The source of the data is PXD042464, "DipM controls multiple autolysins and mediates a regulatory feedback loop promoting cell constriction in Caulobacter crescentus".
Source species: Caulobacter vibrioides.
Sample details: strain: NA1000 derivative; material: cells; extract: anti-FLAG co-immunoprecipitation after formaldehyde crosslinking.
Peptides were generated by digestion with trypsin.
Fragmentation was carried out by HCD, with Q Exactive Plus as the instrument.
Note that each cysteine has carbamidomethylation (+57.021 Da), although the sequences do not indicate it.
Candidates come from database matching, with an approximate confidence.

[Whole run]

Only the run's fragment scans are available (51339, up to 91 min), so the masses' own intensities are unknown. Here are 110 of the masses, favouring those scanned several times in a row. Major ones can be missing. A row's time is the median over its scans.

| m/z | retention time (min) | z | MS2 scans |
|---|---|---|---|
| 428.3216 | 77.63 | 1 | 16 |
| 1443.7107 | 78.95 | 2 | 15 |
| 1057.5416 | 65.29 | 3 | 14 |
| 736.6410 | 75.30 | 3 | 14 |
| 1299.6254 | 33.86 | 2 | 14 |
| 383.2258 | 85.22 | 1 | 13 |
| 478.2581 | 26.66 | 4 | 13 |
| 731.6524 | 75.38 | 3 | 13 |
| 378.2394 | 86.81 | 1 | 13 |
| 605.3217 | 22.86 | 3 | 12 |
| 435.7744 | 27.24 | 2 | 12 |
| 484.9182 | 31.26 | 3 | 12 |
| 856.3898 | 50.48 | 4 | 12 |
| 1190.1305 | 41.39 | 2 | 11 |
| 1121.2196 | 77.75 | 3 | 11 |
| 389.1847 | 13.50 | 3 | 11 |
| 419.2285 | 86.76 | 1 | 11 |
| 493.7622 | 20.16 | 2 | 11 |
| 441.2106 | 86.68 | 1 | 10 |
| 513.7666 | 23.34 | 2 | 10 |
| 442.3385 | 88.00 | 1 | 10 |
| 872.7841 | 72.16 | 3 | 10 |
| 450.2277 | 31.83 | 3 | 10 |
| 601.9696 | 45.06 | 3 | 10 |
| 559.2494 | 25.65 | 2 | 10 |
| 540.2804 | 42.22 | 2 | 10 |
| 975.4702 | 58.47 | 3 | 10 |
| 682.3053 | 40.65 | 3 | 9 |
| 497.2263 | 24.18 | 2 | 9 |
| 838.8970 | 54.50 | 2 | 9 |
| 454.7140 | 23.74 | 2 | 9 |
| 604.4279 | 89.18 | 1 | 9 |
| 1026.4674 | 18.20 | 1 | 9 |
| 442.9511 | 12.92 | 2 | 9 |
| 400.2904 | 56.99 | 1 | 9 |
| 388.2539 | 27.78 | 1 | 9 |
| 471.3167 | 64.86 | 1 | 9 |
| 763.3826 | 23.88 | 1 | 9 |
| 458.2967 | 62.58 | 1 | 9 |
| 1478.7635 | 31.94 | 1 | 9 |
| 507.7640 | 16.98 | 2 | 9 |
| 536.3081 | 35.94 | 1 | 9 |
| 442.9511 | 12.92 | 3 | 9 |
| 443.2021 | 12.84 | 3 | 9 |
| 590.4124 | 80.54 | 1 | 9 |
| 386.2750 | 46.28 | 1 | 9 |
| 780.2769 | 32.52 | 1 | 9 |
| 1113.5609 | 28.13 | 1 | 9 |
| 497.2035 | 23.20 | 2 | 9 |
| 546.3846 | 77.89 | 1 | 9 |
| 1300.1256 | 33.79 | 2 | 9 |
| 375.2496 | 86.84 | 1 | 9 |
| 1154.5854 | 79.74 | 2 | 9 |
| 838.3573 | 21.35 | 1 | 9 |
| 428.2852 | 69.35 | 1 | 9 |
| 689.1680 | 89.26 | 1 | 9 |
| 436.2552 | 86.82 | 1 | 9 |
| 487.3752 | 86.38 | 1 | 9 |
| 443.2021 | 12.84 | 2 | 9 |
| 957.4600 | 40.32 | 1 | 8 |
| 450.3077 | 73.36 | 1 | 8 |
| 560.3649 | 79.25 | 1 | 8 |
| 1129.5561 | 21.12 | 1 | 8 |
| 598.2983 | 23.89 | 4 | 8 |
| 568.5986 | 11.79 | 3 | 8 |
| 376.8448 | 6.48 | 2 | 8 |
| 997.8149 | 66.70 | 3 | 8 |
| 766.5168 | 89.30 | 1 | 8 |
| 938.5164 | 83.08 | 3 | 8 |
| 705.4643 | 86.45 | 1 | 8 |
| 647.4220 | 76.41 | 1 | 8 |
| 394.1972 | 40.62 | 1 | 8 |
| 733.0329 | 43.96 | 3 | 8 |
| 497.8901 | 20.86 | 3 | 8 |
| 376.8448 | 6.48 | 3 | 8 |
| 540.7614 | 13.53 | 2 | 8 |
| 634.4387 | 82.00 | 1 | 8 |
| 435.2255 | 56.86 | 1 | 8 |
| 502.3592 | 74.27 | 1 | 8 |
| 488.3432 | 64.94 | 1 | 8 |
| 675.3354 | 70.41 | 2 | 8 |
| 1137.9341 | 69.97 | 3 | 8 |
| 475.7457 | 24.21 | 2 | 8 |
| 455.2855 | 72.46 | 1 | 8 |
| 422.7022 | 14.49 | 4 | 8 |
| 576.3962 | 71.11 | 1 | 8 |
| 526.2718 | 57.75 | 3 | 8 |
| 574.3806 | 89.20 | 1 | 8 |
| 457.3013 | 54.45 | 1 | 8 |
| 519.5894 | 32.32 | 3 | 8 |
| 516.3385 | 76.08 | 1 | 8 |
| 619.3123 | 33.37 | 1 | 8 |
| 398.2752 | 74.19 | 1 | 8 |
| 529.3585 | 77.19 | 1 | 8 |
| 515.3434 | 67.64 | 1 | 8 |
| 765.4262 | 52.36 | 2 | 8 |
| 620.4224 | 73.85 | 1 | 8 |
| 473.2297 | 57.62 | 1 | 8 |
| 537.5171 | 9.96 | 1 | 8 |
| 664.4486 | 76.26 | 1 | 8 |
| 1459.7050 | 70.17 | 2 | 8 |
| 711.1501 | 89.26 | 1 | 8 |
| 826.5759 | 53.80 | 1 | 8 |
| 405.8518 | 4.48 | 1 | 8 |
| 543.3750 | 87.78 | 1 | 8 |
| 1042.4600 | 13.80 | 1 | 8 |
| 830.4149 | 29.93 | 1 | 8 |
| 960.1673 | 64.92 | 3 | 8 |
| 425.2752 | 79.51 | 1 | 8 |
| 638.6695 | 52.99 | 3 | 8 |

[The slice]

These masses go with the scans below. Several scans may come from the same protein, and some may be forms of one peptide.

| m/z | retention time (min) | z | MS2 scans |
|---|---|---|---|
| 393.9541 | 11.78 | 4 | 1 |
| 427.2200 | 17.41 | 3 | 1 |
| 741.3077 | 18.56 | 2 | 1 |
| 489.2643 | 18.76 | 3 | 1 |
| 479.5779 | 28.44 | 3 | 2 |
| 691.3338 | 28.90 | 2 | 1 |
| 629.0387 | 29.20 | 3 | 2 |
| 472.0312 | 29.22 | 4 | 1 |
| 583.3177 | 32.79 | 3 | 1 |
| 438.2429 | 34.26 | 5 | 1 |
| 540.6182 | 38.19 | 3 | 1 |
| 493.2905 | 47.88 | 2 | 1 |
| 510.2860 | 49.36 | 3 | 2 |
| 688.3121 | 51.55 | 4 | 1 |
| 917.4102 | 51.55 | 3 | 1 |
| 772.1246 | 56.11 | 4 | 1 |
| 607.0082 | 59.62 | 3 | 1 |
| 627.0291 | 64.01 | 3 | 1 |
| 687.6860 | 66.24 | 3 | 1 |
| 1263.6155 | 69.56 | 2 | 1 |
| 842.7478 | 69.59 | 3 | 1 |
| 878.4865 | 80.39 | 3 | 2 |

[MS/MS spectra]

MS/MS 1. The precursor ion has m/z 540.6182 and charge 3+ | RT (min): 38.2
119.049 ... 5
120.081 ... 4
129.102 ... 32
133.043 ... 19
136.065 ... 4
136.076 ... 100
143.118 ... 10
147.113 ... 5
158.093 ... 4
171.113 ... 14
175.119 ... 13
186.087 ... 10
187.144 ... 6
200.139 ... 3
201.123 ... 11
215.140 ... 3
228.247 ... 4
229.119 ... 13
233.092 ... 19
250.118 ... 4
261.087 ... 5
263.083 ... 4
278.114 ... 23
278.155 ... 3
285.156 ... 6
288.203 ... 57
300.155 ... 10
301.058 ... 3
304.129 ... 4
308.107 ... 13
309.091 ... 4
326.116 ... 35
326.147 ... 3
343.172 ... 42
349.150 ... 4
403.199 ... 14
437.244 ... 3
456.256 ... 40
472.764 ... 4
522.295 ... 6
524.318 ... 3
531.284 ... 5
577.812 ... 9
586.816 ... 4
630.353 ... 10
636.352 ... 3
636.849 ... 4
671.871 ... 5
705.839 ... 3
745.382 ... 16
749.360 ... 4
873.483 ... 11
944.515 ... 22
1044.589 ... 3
Labelled peaks: 175.119 [y1+], 288.203 [y2+], 531.284 [y4+], 630.353 [y5+], 745.382 [y6+], 873.483 [y7+], 437.244 [y7++], 944.515 [y8+], 472.764 [y8++], 522.295 [y9++], 586.816 [y10++], 636.352 [y11++], 671.871 [y12++], 278.114 [b2+], 349.150 [b3+], 158.093 [y1-NH3+], 577.812 [y10-H2O++], 261.087 [b2-NH3+], 250.118 [a2+], 143.118 [AV-CO internal], 171.113 [AV internal], 186.087 [NA internal], 200.139 [AK internal], 201.123 [VE-CO internal], 229.119 [VE internal], 285.156 [NAV internal], 300.155 [AVE internal], 136.076 [imm Y], 636.849 [y11++ isotope]
Candidate: YNAVEVAKDVQDLR
Confidence: very high, 99%
From: Proline iminopeptidase (CCNA_00357, A0A0H3C4C7)

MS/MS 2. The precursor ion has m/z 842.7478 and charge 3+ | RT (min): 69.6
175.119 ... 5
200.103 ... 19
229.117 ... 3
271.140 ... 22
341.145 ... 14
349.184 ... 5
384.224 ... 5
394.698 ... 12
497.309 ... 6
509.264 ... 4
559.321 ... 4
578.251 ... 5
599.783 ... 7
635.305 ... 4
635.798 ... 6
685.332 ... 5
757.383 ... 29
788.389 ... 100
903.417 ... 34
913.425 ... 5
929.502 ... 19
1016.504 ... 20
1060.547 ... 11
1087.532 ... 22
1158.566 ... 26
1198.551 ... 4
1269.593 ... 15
Labelled peaks: 175.119 [y1+], 349.184 [y3+], 578.251 [y5+], 788.389 [y7+], 394.698 [y7++], 903.417 [y8+], 1016.504 [y9+], 1087.532 [y10+], 1158.566 [y11+], 200.103 [b2+], 271.140 [b3+], 384.224 [b4+], 497.309 [b5+], 913.425 [b9+], 1198.551 [b12+], 1269.593 [b13+], 229.117 [LD internal]
Candidate: AQALLDEGDVEGAVAALDPLNDSSR
Confidence: very high, 99%
From: Inner membrane protein (CCNA_00072, A0A0H3C2N3)

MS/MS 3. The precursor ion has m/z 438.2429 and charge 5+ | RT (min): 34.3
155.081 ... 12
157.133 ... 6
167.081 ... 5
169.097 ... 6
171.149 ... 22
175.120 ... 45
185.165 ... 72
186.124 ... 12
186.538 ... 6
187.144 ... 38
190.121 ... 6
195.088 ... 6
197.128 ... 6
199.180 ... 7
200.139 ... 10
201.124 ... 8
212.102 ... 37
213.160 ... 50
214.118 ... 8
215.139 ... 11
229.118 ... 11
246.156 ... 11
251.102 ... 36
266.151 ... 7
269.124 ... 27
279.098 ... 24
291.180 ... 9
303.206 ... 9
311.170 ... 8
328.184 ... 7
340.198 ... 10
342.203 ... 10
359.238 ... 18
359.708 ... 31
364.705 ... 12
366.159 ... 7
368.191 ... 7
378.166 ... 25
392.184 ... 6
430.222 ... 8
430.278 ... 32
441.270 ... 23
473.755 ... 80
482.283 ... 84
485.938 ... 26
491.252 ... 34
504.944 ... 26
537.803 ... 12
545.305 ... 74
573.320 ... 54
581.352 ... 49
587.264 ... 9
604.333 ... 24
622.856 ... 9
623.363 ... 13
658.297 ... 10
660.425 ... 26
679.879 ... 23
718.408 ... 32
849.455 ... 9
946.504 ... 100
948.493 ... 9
Labelled peaks: 175.120 [y1+], 482.283 [y4+], 581.352 [y5+], 291.180 [y5++], 718.408 [y6+], 359.708 [y6++], 849.455 [y7+], 946.504 [y8+], 473.755 [y8++], 537.803 [y9++], 573.320 [y10++], 622.856 [y11++], 679.879 [y12++], 485.938 [y13+++], 504.944 [y14+++], 213.160 [b2+], 441.270 [b4+], 604.333 [b5+], 185.165 [a2+], 155.081 [GP internal], 186.124 [NV-CO internal], 195.088 [GH internal], 200.139 [AK internal], 201.124 [ID-CO internal], 212.102 [PN internal], 214.118 [NV internal], 229.118 [ID internal], 251.102 [DY-CO internal], 269.124 [GPN internal], 279.098 [DY internal], 311.170 [PNV internal], 342.203 [LID internal], 366.159 [PMH internal], 368.191 [GPNV internal], 392.184 [IDY internal], 623.363 [y11++ isotope]
Candidate: VLIDYAGPNVAKPMHVGHLR
Confidence: very high, 99%
From: Arginine--tRNA ligase (argS, B8H4W0)
Further peaks fit a co-eluting peptide: VVESGDALDAIAR (3+, m/z 439.23): 246.156 [y2+], 328.184 [b3+], 359.238 [y3+], 430.278 [y4+], 545.305 [y5+], 587.264 [b6+]

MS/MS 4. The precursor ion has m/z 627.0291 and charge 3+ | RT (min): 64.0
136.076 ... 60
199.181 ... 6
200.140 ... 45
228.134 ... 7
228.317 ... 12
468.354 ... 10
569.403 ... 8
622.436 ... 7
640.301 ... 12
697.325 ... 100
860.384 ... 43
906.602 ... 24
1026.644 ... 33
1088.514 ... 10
Labelled peaks: 640.301 [y6+], 697.325 [y7+], 860.384 [y8+], 1088.514 [y10+], 468.354 [b4+], 906.602 [b8+], 199.181 [a2+], 136.076 [imm Y]
Candidate: LLKLPLIDLYGGSYGTR
Confidence: high, 90%
From: Proline iminopeptidase (CCNA_00357, A0A0H3C4C7)

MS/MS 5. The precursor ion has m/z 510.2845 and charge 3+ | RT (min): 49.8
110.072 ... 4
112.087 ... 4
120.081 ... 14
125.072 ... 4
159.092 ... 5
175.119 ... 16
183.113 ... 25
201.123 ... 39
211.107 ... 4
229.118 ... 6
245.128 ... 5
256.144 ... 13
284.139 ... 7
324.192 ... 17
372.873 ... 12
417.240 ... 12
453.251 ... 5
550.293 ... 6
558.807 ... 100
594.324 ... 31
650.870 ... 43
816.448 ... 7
Labelled peaks: 175.119 [y1+], 417.240 [y7++], 558.807 [y9++], 594.324 [y10++], 650.870 [y11++], 229.118 [b2+], 816.448 [y7-NH3+], 550.293 [y9-NH3++], 211.107 [b2-H2O+], 324.192 [b3-H2O+], 201.123 [a2+], 256.144 [PW-CO internal], 284.139 [PW internal], 112.087 [imm R-NH3], 120.081 [imm F], 159.092 [imm W]
Candidate: EVLAPWFVAANRR
Confidence: high, 90%
From: Inner membrane protein (CCNA_00072, A0A0H3C2N3)

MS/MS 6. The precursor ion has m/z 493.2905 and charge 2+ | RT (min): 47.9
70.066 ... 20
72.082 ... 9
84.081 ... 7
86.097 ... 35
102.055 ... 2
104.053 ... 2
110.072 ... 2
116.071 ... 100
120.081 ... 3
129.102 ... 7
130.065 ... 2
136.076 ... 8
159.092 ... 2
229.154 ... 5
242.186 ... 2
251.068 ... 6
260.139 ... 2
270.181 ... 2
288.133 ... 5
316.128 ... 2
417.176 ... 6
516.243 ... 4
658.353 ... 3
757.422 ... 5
Labelled peaks: 116.071 [y1+], 229.154 [y2+], 242.186 [b2+], 658.353 [b5+], 757.422 [b6+], 260.139 [TW-CO internal], 288.133 [TW internal], 316.128 [WE internal], 417.176 [TWE internal], 516.243 [TWEV internal], 70.066 [imm P], 72.082 [imm V], 84.081 [imm K-NH3], 86.097 [imm L/I], 102.055 [imm E], 159.092 [imm W]
Candidate: LKTWEVLP
Confidence: high, 95%
From: Small ribosomal subunit protein uS17 (rpsQ, B8H4E3)

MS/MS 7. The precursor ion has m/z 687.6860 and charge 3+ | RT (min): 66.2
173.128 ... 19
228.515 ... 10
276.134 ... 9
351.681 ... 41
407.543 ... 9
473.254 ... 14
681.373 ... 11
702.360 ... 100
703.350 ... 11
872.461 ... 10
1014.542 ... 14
Labelled peaks: 702.360 [y6+], 351.681 [y6++], 872.461 [y8+], 1014.542 [y10+], 173.128 [a2+], 276.134 [FQ internal]
Candidate: SLSEAAAAAFQAAGLPPEFGR
Confidence: low, 60%
From: Arginine--tRNA ligase (argS, B8H4W0), if the peptide is right

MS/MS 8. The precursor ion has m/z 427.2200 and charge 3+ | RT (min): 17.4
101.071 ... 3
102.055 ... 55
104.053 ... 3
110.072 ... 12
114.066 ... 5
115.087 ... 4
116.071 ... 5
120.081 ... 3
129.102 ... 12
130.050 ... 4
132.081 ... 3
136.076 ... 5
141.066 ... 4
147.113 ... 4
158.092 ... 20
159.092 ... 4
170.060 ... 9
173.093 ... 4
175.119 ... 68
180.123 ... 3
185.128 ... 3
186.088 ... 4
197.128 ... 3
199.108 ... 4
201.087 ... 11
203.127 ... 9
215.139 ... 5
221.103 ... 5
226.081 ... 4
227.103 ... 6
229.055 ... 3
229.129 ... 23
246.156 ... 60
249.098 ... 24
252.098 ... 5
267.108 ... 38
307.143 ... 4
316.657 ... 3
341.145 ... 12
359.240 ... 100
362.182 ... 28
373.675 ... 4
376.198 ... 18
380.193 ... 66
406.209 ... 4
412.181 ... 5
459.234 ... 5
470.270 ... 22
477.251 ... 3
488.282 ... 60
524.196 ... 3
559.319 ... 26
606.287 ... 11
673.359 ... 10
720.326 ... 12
Labelled peaks: none
Candidate: unknown

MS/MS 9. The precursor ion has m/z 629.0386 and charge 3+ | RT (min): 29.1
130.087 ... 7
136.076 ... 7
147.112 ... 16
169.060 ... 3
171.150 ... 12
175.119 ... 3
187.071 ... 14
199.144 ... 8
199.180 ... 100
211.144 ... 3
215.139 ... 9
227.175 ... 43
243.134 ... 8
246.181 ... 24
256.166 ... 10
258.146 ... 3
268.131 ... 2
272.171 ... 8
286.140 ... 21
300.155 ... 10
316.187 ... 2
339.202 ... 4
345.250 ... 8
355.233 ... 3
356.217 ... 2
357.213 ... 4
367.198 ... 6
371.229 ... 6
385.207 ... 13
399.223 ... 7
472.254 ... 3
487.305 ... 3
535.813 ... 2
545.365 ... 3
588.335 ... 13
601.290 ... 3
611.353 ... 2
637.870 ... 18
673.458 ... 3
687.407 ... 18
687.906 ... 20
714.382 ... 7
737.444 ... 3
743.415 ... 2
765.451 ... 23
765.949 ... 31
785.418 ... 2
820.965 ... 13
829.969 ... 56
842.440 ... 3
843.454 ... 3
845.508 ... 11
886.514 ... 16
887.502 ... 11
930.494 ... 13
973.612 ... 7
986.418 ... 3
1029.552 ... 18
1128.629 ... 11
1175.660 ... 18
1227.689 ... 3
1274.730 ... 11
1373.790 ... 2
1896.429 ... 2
Labelled peaks: 147.112 [y1+], 246.181 [y2+], 345.250 [y3+], 545.365 [y5+], 673.458 [y6+], 845.508 [y8+], 973.612 [y9+], 487.305 [y9++], 1175.660 [y11+], 588.335 [y11++], 1274.730 [y12+], 637.870 [y12++], 1373.790 [y13+], 687.407 [y13++], 765.451 [y15++], 829.969 [y16++], 886.514 [y17++], 227.175 [b2+], 356.217 [b3+], 130.087 [y1-NH3+], 535.813 [y10-H2O++], 820.965 [y16-H2O++], 199.180 [a2+], 169.060 [EG-H2O internal], 171.150 [VV-CO internal], 187.071 [EG internal], 199.144 [VV internal], 215.139 [LE-CO internal], 243.134 [LE internal], 256.166 [GVV internal], 268.131 [EGV-H2O internal], 286.140 [EGV internal], 300.155 [LEG internal], 355.233 [GVVV internal], 385.207 [EGVV internal], 399.223 [LEGV internal], 687.906 [y13++ isotope], 765.949 [y15++ isotope]
Candidate: ILEGVVVSDKGDKTVVVK
Confidence: very high, 99%
From: Small ribosomal subunit protein uS17 (rpsQ, B8H4E3)

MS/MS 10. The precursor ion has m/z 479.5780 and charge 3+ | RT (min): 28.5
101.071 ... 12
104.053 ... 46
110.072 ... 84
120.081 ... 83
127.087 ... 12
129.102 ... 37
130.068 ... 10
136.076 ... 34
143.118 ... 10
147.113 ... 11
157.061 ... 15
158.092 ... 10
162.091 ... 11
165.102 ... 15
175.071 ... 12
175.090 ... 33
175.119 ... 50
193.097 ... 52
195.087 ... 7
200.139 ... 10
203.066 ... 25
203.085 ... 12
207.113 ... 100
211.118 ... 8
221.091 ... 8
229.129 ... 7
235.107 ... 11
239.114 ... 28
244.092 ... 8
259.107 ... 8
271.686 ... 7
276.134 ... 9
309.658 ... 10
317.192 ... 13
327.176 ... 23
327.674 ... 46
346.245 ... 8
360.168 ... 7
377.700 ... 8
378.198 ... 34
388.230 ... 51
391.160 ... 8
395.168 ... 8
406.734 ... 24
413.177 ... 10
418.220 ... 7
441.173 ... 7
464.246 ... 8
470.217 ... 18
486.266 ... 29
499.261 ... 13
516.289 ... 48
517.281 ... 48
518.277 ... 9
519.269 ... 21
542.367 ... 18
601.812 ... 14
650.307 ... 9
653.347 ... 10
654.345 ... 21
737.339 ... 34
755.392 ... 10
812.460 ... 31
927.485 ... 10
Labelled peaks: 175.119 [y1+], 486.266 [y4+], 812.460 [y7+], 406.734 [y7++], 927.485 [y8+], 464.246 [y8++], 601.812 [y10++], 235.107 [b2+], 158.092 [y1-NH3+], 519.269 [y9-H2O++], 207.113 [a2+], 391.160 [FQD internal], 101.071 [imm Q], 120.081 [imm F]
Candidate: SFFQDPTKPVDR
Confidence: high, 90%
From: Proline iminopeptidase (CCNA_00357, A0A0H3C4C7)

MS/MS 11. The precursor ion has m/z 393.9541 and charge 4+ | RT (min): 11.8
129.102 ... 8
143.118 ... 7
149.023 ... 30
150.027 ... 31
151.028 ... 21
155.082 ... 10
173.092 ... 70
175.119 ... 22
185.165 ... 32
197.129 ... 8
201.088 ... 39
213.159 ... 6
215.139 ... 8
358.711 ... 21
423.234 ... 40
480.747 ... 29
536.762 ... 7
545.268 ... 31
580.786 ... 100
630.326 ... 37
Labelled peaks: 175.119 [y1+], 358.711 [y6++], 423.234 [y7++], 480.747 [y8++], 545.268 [y9++], 580.786 [y10++], 630.326 [y11++], 201.088 [b2+], 173.092 [a2+], 185.165 [IV-CO internal], 213.159 [IV internal]
Candidate: AEIVAEDEKEAGRR
Confidence: very high, 99%
From: 3-dehydroquinate synthase (aroB, B8H332)

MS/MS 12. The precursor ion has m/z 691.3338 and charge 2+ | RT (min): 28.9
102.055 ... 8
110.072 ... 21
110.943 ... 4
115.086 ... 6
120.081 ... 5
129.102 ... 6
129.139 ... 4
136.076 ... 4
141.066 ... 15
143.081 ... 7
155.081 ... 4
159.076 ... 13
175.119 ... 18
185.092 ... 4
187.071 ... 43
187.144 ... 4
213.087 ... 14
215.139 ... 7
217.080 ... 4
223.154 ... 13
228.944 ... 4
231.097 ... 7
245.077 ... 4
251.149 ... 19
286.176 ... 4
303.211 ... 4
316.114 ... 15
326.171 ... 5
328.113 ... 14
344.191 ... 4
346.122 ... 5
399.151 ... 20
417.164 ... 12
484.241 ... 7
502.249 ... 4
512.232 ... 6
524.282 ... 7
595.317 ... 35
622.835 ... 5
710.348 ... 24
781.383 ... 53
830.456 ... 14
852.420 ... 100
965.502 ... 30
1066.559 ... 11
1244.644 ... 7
Labelled peaks: 175.119 [y1+], 524.282 [y4+], 595.317 [y5+], 710.348 [y6+], 781.383 [y7+], 852.420 [y8+], 965.502 [y9+], 1066.559 [y10+], 187.071 [b2+], 316.114 [b3+], 417.164 [b4+], 344.191 [y3-NH3+], 399.151 [b4-H2O+], 512.232 [b5-H2O+], 159.076 [a2+], 115.086 [AA-CO internal], 143.081 [AA internal], 187.144 [TL-CO internal], 213.087 [ET-H2O internal], 215.139 [TL internal], 217.080 [DE-CO internal], 231.097 [ET internal], 245.077 [DE internal], 286.176 [TLA internal], 328.113 [DET-H2O internal], 346.122 [DET internal], 102.055 [imm E], 136.076 [imm Y]
Candidate: ADETLAADAYSVR
Confidence: very high, 99%
From: Alpha-1,2-mannosidase (CCNA_00610, A0A0H3C5V0)

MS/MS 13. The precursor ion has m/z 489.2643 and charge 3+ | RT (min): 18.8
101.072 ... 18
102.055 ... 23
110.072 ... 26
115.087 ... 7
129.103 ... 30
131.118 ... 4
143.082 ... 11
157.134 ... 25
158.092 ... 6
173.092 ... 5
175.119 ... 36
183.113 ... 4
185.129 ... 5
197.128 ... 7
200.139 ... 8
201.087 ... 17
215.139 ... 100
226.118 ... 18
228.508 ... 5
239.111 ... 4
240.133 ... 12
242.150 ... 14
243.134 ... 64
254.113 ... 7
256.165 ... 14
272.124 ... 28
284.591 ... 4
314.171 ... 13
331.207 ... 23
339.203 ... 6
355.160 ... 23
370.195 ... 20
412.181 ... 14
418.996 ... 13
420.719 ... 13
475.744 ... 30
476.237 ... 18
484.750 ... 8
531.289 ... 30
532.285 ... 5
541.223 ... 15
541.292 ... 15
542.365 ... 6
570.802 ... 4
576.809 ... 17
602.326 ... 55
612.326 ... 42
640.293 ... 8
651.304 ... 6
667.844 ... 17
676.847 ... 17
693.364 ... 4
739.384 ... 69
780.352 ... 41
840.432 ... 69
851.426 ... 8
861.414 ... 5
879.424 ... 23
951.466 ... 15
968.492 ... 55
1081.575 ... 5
Labelled peaks: 175.119 [y1+], 331.207 [y3+], 531.289 [y5+], 602.326 [y6+], 739.384 [y7+], 370.195 [y7++], 840.432 [y8+], 420.719 [y8++], 968.492 [y9+], 484.750 [y9++], 1081.575 [y10+], 541.292 [y10++], 576.809 [y11++], 612.326 [y12++], 676.847 [y13++], 243.134 [b2+], 314.171 [b3+], 158.092 [y1-NH3+], 951.466 [y9-NH3+], 475.744 [y9-H2O++], 476.237 [y9-NH3++], 532.285 [y10-H2O++], 667.844 [y13-H2O++], 215.139 [a2+], 115.087 [AA-CO internal], 143.082 [AA internal], 157.134 [AI-CO internal], 173.092 [EA-CO internal], 185.129 [AI internal], 201.087 [EA internal], 239.111 [TH internal], 242.150 [IQ internal], 254.113 [EAA-H2O internal], 256.165 [AAI internal], 272.124 [EAA internal], 101.072 [imm Q], 102.055 [imm E], 110.072 [imm H]
Candidate: IEAAIQTHAAEGVR
Confidence: very high, 99%
From: Proline iminopeptidase (CCNA_00357, A0A0H3C4C7)

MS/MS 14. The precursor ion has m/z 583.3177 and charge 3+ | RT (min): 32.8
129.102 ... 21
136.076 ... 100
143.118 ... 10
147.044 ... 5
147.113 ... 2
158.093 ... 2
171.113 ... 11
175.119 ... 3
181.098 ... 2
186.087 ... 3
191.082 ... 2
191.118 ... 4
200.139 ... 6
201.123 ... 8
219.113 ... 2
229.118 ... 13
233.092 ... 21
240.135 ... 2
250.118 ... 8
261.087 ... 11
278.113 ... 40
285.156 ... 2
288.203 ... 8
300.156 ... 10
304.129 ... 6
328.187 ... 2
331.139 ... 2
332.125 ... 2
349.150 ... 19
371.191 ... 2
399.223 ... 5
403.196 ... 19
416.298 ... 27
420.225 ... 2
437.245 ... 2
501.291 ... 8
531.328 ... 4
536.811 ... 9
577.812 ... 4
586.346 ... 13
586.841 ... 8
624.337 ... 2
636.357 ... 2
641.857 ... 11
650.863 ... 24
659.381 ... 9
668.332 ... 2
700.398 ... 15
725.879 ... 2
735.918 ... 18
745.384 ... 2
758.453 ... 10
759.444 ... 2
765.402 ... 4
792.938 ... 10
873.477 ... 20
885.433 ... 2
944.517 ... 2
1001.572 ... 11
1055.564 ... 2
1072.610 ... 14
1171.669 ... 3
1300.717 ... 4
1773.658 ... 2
Against scan 1, this peptide measures about 128.10 Da heavier. Recurring here: scan 1's b2+ and b3+. Moved by the same mass: that scan's y2+ to 416.298 (y3+ here), y4+ to 659.381 (y5+ here), y5+ to 758.453 (y6+ here), y6+ to 873.477 (y7+ here), y7+ to 1001.572 (y8+ here).
Labelled peaks: 147.113 [y1+], 416.298 [y3+], 531.328 [y4+], 659.381 [y5+], 758.453 [y6+], 873.477 [y7+], 437.245 [y7++], 1001.572 [y8+], 501.291 [y8++], 1072.610 [y9+], 536.811 [y9++], 1171.669 [y10+], 586.346 [y10++], 1300.717 [y11+], 650.863 [y11++], 700.398 [y12++], 735.918 [y13++], 792.938 [y14++], 278.113 [b2+], 349.150 [b3+], 129.102 [y1-H2O+], 200.139 [y3-NH3++], 641.857 [y11-H2O++], 261.087 [b2-NH3+], 331.139 [b3-H2O+], 332.125 [b3-NH3+], 250.118 [a2+], 143.118 [AV-CO internal], 158.093 [NA-CO internal], 171.113 [AV internal], 186.087 [NA internal], 201.123 [VE-CO internal], 229.118 [VE internal], 285.156 [NAV internal], 300.156 [AVE internal], 328.187 [VEV internal], 399.223 [AVEV internal], 136.076 [imm Y]
Candidate: YNAVEVAKDVQDLRK
Confidence: very high, 99%
From: Proline iminopeptidase (CCNA_00357, A0A0H3C4C7)

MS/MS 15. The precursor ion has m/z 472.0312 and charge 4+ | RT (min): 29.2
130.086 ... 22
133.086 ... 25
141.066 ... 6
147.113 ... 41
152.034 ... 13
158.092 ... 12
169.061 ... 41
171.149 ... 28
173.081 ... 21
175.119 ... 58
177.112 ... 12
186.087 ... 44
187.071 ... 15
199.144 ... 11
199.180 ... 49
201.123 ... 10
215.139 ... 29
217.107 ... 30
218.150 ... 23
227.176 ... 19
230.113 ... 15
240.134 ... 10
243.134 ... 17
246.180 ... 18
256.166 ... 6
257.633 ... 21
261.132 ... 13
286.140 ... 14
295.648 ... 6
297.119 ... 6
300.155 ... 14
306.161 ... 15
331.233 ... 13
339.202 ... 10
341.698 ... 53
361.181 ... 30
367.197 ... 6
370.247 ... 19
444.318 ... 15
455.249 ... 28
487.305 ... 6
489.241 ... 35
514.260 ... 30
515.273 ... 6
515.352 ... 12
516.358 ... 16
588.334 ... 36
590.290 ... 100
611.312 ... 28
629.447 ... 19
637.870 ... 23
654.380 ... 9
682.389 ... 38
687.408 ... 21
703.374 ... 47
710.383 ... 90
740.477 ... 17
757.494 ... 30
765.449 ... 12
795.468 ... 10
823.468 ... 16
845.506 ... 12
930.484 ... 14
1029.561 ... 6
The same neutral mass as scan 9, at another charge and at about the same time. Shared peaks include that scan's y1+, y2+, y8+, y9++, y11++, y12++, y13++ and y15++.
Labelled peaks: 147.113 [y1+], 246.180 [y2+], 444.318 [y4+], 845.506 [y8+], 487.305 [y9++], 588.334 [y11++], 637.870 [y12++], 687.408 [y13++], 765.449 [y15++], 227.176 [b2+], 130.086 [y1-NH3+], 199.180 [a2+]
Candidate: ILEGVVVSDKGDKTVVVK
Confidence: very high, 99%
From: Small ribosomal subunit protein uS17 (rpsQ, B8H4E3)
Further peaks fit a co-eluting peptide: LERDPVITQADR (3+, m/z 471.59): 175.119 [y1+], 243.134 [b2+], 361.181 [y3+], 489.241 [y4+], 514.260 [b4+], 590.290 [y5+], 611.312 [b5+], 703.374 [y6+], 710.383 [b6+], 823.468 [b7+]

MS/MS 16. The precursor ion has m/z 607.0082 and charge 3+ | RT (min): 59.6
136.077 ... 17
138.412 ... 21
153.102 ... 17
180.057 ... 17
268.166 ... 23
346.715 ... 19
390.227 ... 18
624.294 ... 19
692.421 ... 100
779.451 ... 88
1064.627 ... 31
Labelled peaks: 692.421 [y6+], 346.715 [y6++], 779.451 [y7+], 390.227 [y7++], 1064.627 [y10+], 624.294 [b6-H2O+]
Candidate: QALEEAIATLSPIAHVR
Confidence: low, 60%
From: histidine kinase (CCNA_01352, A0A0H3C728), if the peptide is right

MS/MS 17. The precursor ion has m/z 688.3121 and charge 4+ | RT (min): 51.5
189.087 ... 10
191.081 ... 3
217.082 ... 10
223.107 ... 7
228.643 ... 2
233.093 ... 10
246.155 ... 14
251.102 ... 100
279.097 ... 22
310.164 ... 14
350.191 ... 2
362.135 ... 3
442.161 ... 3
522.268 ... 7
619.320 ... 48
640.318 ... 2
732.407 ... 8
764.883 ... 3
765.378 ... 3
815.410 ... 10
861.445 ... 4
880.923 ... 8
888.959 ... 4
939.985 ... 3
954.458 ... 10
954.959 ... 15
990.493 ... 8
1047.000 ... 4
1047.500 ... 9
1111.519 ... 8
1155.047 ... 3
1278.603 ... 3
Labelled peaks: 246.155 [y2+], 522.268 [y4+], 619.320 [y5+], 310.164 [y5++], 732.407 [y6+], 861.445 [y7+], 990.493 [y8+], 1278.603 [y10+], 764.883 [y12++], 815.410 [y13++], 880.923 [y14++], 954.458 [y15++], 1047.000 [y17++], 1111.519 [y18++], 1155.047 [y19++], 279.097 [b2+], 442.161 [b3+], 251.102 [a2+], 189.087 [SE-CO internal], 217.082 [SE internal], 954.959 [y15++ isotope], 1047.500 [y17++ isotope]
Candidate: DYYSEGQFMTHLCKEEIPFEAR
Confidence: very high, 99%
From: Proline iminopeptidase (CCNA_00357, A0A0H3C4C7)

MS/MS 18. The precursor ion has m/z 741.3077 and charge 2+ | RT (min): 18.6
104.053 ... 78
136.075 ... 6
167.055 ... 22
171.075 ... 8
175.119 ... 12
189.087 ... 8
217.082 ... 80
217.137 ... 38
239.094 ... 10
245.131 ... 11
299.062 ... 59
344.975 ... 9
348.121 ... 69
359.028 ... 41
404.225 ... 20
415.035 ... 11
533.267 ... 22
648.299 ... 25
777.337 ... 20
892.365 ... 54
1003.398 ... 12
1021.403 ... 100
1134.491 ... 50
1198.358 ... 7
Labelled peaks: 175.119 [y1+], 404.225 [y4+], 533.267 [y5+], 648.299 [y6+], 777.337 [y7+], 892.365 [y8+], 1021.403 [y9+], 1134.491 [y10+], 217.082 [b2+], 348.121 [b3+], 1003.398 [y9-H2O+], 189.087 [a2+], 217.137 [MI-CO internal], 245.131 [MI internal], 104.053 [imm M]
Candidate: TDMIEDEDETGAR
Confidence: very high, 99%
From: Multidrug resistance ABC transporter, ATP-binding and permease components (CCNA_03533, A0A0H3CF72)

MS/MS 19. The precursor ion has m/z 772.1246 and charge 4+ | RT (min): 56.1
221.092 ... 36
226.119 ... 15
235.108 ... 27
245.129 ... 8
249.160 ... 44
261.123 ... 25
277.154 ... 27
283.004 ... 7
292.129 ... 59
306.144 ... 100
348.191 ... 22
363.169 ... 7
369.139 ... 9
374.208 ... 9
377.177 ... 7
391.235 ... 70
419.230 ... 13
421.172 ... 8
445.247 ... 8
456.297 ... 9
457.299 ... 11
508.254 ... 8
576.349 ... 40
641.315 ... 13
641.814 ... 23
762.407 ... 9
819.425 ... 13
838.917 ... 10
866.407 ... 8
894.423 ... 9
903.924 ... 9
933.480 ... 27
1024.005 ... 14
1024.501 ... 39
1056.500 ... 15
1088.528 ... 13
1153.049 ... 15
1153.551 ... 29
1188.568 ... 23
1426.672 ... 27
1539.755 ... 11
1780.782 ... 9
Labelled peaks: 391.235 [y3+], 576.349 [y5+], 762.407 [y7+], 819.425 [y8+], 933.480 [y9+], 1426.672 [y14+], 1539.755 [y15+], 838.917 [y16++], 1024.005 [y20++], 1088.528 [y21++], 1153.049 [y22++], 1188.568 [y23++], 306.144 [b3+], 419.230 [b4+], 277.154 [y2-NH3+], 374.208 [y3-NH3+], 894.423 [y17-H2O++], 221.092 [GY internal], 235.108 [AY internal], 245.129 [PF internal], 292.129 [AGY internal], 348.191 [AYL internal], 363.169 [AGYA internal], 421.172 [GYAE internal], 1153.551 [y22++ isotope]
Candidate: AAYLAGYAEEGALEHIGFGTMNGADGKPFK
Confidence: high, 90%
From: Arginine--tRNA ligase (argS, B8H4W0)

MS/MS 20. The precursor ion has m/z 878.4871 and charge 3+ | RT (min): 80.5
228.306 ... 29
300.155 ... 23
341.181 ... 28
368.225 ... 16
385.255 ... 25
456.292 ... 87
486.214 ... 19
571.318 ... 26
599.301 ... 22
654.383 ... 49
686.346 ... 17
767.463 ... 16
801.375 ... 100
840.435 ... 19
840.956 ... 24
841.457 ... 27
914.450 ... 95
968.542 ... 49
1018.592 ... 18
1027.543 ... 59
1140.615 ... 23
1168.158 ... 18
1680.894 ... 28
Labelled peaks: 385.255 [y3+], 456.292 [y4+], 571.318 [y5+], 686.346 [y6+], 801.375 [y7+], 914.450 [y8+], 1027.543 [y9+], 1140.615 [y10+], 1680.894 [y15+], 840.956 [y15++], 968.542 [y18++], 300.155 [b3+], 486.214 [b5+], 599.301 [b6+], 840.435 [b9+], 368.225 [y3-NH3+], 341.181 [PDK internal], 654.383 [PDKSLL internal], 841.457 [y15++ isotope]
Candidate: ADIGELVAALPDKSLLLLDDDAPLR
Confidence: very high, 99%
From: Two-component receiver protein SpdR (spdR, A0A0H3C6B9)

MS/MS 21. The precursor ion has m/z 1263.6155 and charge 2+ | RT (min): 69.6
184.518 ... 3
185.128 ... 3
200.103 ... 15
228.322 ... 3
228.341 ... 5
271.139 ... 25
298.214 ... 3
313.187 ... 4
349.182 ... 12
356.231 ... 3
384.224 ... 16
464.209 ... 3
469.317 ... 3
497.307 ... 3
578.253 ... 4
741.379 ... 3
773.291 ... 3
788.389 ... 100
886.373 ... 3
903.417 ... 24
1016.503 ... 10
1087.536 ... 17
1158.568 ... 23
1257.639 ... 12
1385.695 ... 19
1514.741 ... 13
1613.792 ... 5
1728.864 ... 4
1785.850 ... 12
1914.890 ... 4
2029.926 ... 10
The same neutral mass as scan 2, in a different charge state and at about the same time. The peaks in common include scan 2's b5+, y3+, y5+, y7+, y8+, y9+, y10+ and y11+.
Labelled peaks: 349.182 [y3+], 464.209 [y4+], 578.253 [y5+], 788.389 [y7+], 903.417 [y8+], 1016.503 [y9+], 1087.536 [y10+], 1158.568 [y11+], 1257.639 [y12+], 1385.695 [y14+], 1514.741 [y15+], 1613.792 [y16+], 1785.850 [y18+], 1914.890 [y19+], 2029.926 [y20+], 200.103 [b2+], 271.139 [b3+], 384.224 [b4+], 497.307 [b5+], 741.379 [b7+], 356.231 [a4+], 185.128 [AL internal], 298.214 [ALL internal], 313.187 [QAL internal]
Candidate: AQALLDEGDVEGAVAALDPLNDSSR
Confidence: very high, 99%
From: Inner membrane protein (CCNA_00072, A0A0H3C2N3)

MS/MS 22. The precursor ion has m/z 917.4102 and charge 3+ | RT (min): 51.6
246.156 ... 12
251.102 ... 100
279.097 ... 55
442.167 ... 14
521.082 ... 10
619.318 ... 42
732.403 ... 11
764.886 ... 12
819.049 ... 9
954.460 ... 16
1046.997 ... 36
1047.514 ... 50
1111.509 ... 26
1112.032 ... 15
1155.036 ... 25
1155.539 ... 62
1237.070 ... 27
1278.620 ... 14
The same neutral mass as scan 17, in a different charge state and at about the same time. The peaks in common include that scan's y5+, y6+, y10+, y12++, y15++, y17++, y18++ and y19++.
Labelled peaks: 246.156 [y2+], 619.318 [y5+], 732.403 [y6+], 1278.620 [y10+], 764.886 [y12++], 954.460 [y15++], 1046.997 [y17++], 1111.509 [y18++], 1155.036 [y19++], 279.097 [b2+], 251.102 [a2+], 1155.539 [y19++ isotope]
Candidate: DYYSEGQFMTHLCKEEIPFEAR
Confidence: high, 90%
From: Proline iminopeptidase (CCNA_00357, A0A0H3C4C7)

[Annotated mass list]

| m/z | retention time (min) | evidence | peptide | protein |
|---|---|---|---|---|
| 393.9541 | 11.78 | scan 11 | AEIVAEDEKEAGRR | aroB |
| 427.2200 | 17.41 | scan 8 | unknown | - |
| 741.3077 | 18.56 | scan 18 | TDMIEDEDETGAR | Multidrug resistance ABC transporter, ATP-binding and permease components (A0A0H3CF72) |
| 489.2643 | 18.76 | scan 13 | IEAAIQTHAAEGVR | Proline iminopeptidase (A0A0H3C4C7) |
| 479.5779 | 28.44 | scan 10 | SFFQDPTKPVDR | Proline iminopeptidase (A0A0H3C4C7) |
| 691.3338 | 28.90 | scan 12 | ADETLAADAYSVR | Alpha-1,2-mannosidase (A0A0H3C5V0) |
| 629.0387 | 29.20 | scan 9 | ILEGVVVSDKGDKTVVVK | rpsQ |
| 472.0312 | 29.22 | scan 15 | ILEGVVVSDKGDKTVVVK | rpsQ |
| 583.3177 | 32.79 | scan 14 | YNAVEVAKDVQDLRK | Proline iminopeptidase (A0A0H3C4C7) |
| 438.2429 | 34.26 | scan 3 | VLIDYAGPNVAKPMHVGHLR | argS |
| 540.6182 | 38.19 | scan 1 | YNAVEVAKDVQDLR | Proline iminopeptidase (A0A0H3C4C7) |
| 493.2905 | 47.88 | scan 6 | LKTWEVLP | rpsQ |
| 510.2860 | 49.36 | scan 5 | EVLAPWFVAANRR | Inner membrane protein (A0A0H3C2N3) |
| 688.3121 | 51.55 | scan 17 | DYYSEGQFMTHLCKEEIPFEAR | Proline iminopeptidase (A0A0H3C4C7) |
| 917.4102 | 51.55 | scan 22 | DYYSEGQFMTHLCKEEIPFEAR | Proline iminopeptidase (A0A0H3C4C7) |
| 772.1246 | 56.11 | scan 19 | AAYLAGYAEEGALEHIGFGTMNGADGKPFK | argS |
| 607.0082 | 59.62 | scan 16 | QALEEAIATLSPIAHVR (uncertain) | histidine kinase (A0A0H3C728), if the peptide is right |
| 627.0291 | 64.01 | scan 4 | LLKLPLIDLYGGSYGTR | Proline iminopeptidase (A0A0H3C4C7) |
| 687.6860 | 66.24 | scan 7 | SLSEAAAAAFQAAGLPPEFGR (uncertain) | argS, if the peptide is right |
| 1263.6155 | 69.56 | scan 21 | AQALLDEGDVEGAVAALDPLNDSSR | Inner membrane protein (A0A0H3C2N3) |
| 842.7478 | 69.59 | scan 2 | AQALLDEGDVEGAVAALDPLNDSSR | Inner membrane protein (A0A0H3C2N3) |
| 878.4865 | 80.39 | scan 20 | ADIGELVAALPDKSLLLLDDDAPLR | spdR |

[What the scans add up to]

- Scans 1, 4, 10, 13, 14, 17 and 22: 6 peptides of Proline iminopeptidase (CCNA_00357, A0A0H3C4C7). These scans cover residues 171-216, 328-349 and 449-460 of its 475 residues.
- Scans 2, 5 and 21: 2 peptides of Inner membrane protein (CCNA_00072, A0A0H3C2N3). These scans cover residues 231-268 of its 298 residues.
- Scans 3 and 19: 2 peptides of Arginine--tRNA ligase (argS, B8H4W0). These scans cover residues 116-135 and 375-404 of its 600 residues. Scan 7 may belong here too.
- Scans 6, 9 and 15: 2 peptides of Small ribosomal subunit protein uS17 (rpsQ, B8H4E3). These scans cover residues 5-22 and 68-75 of its 79 residues.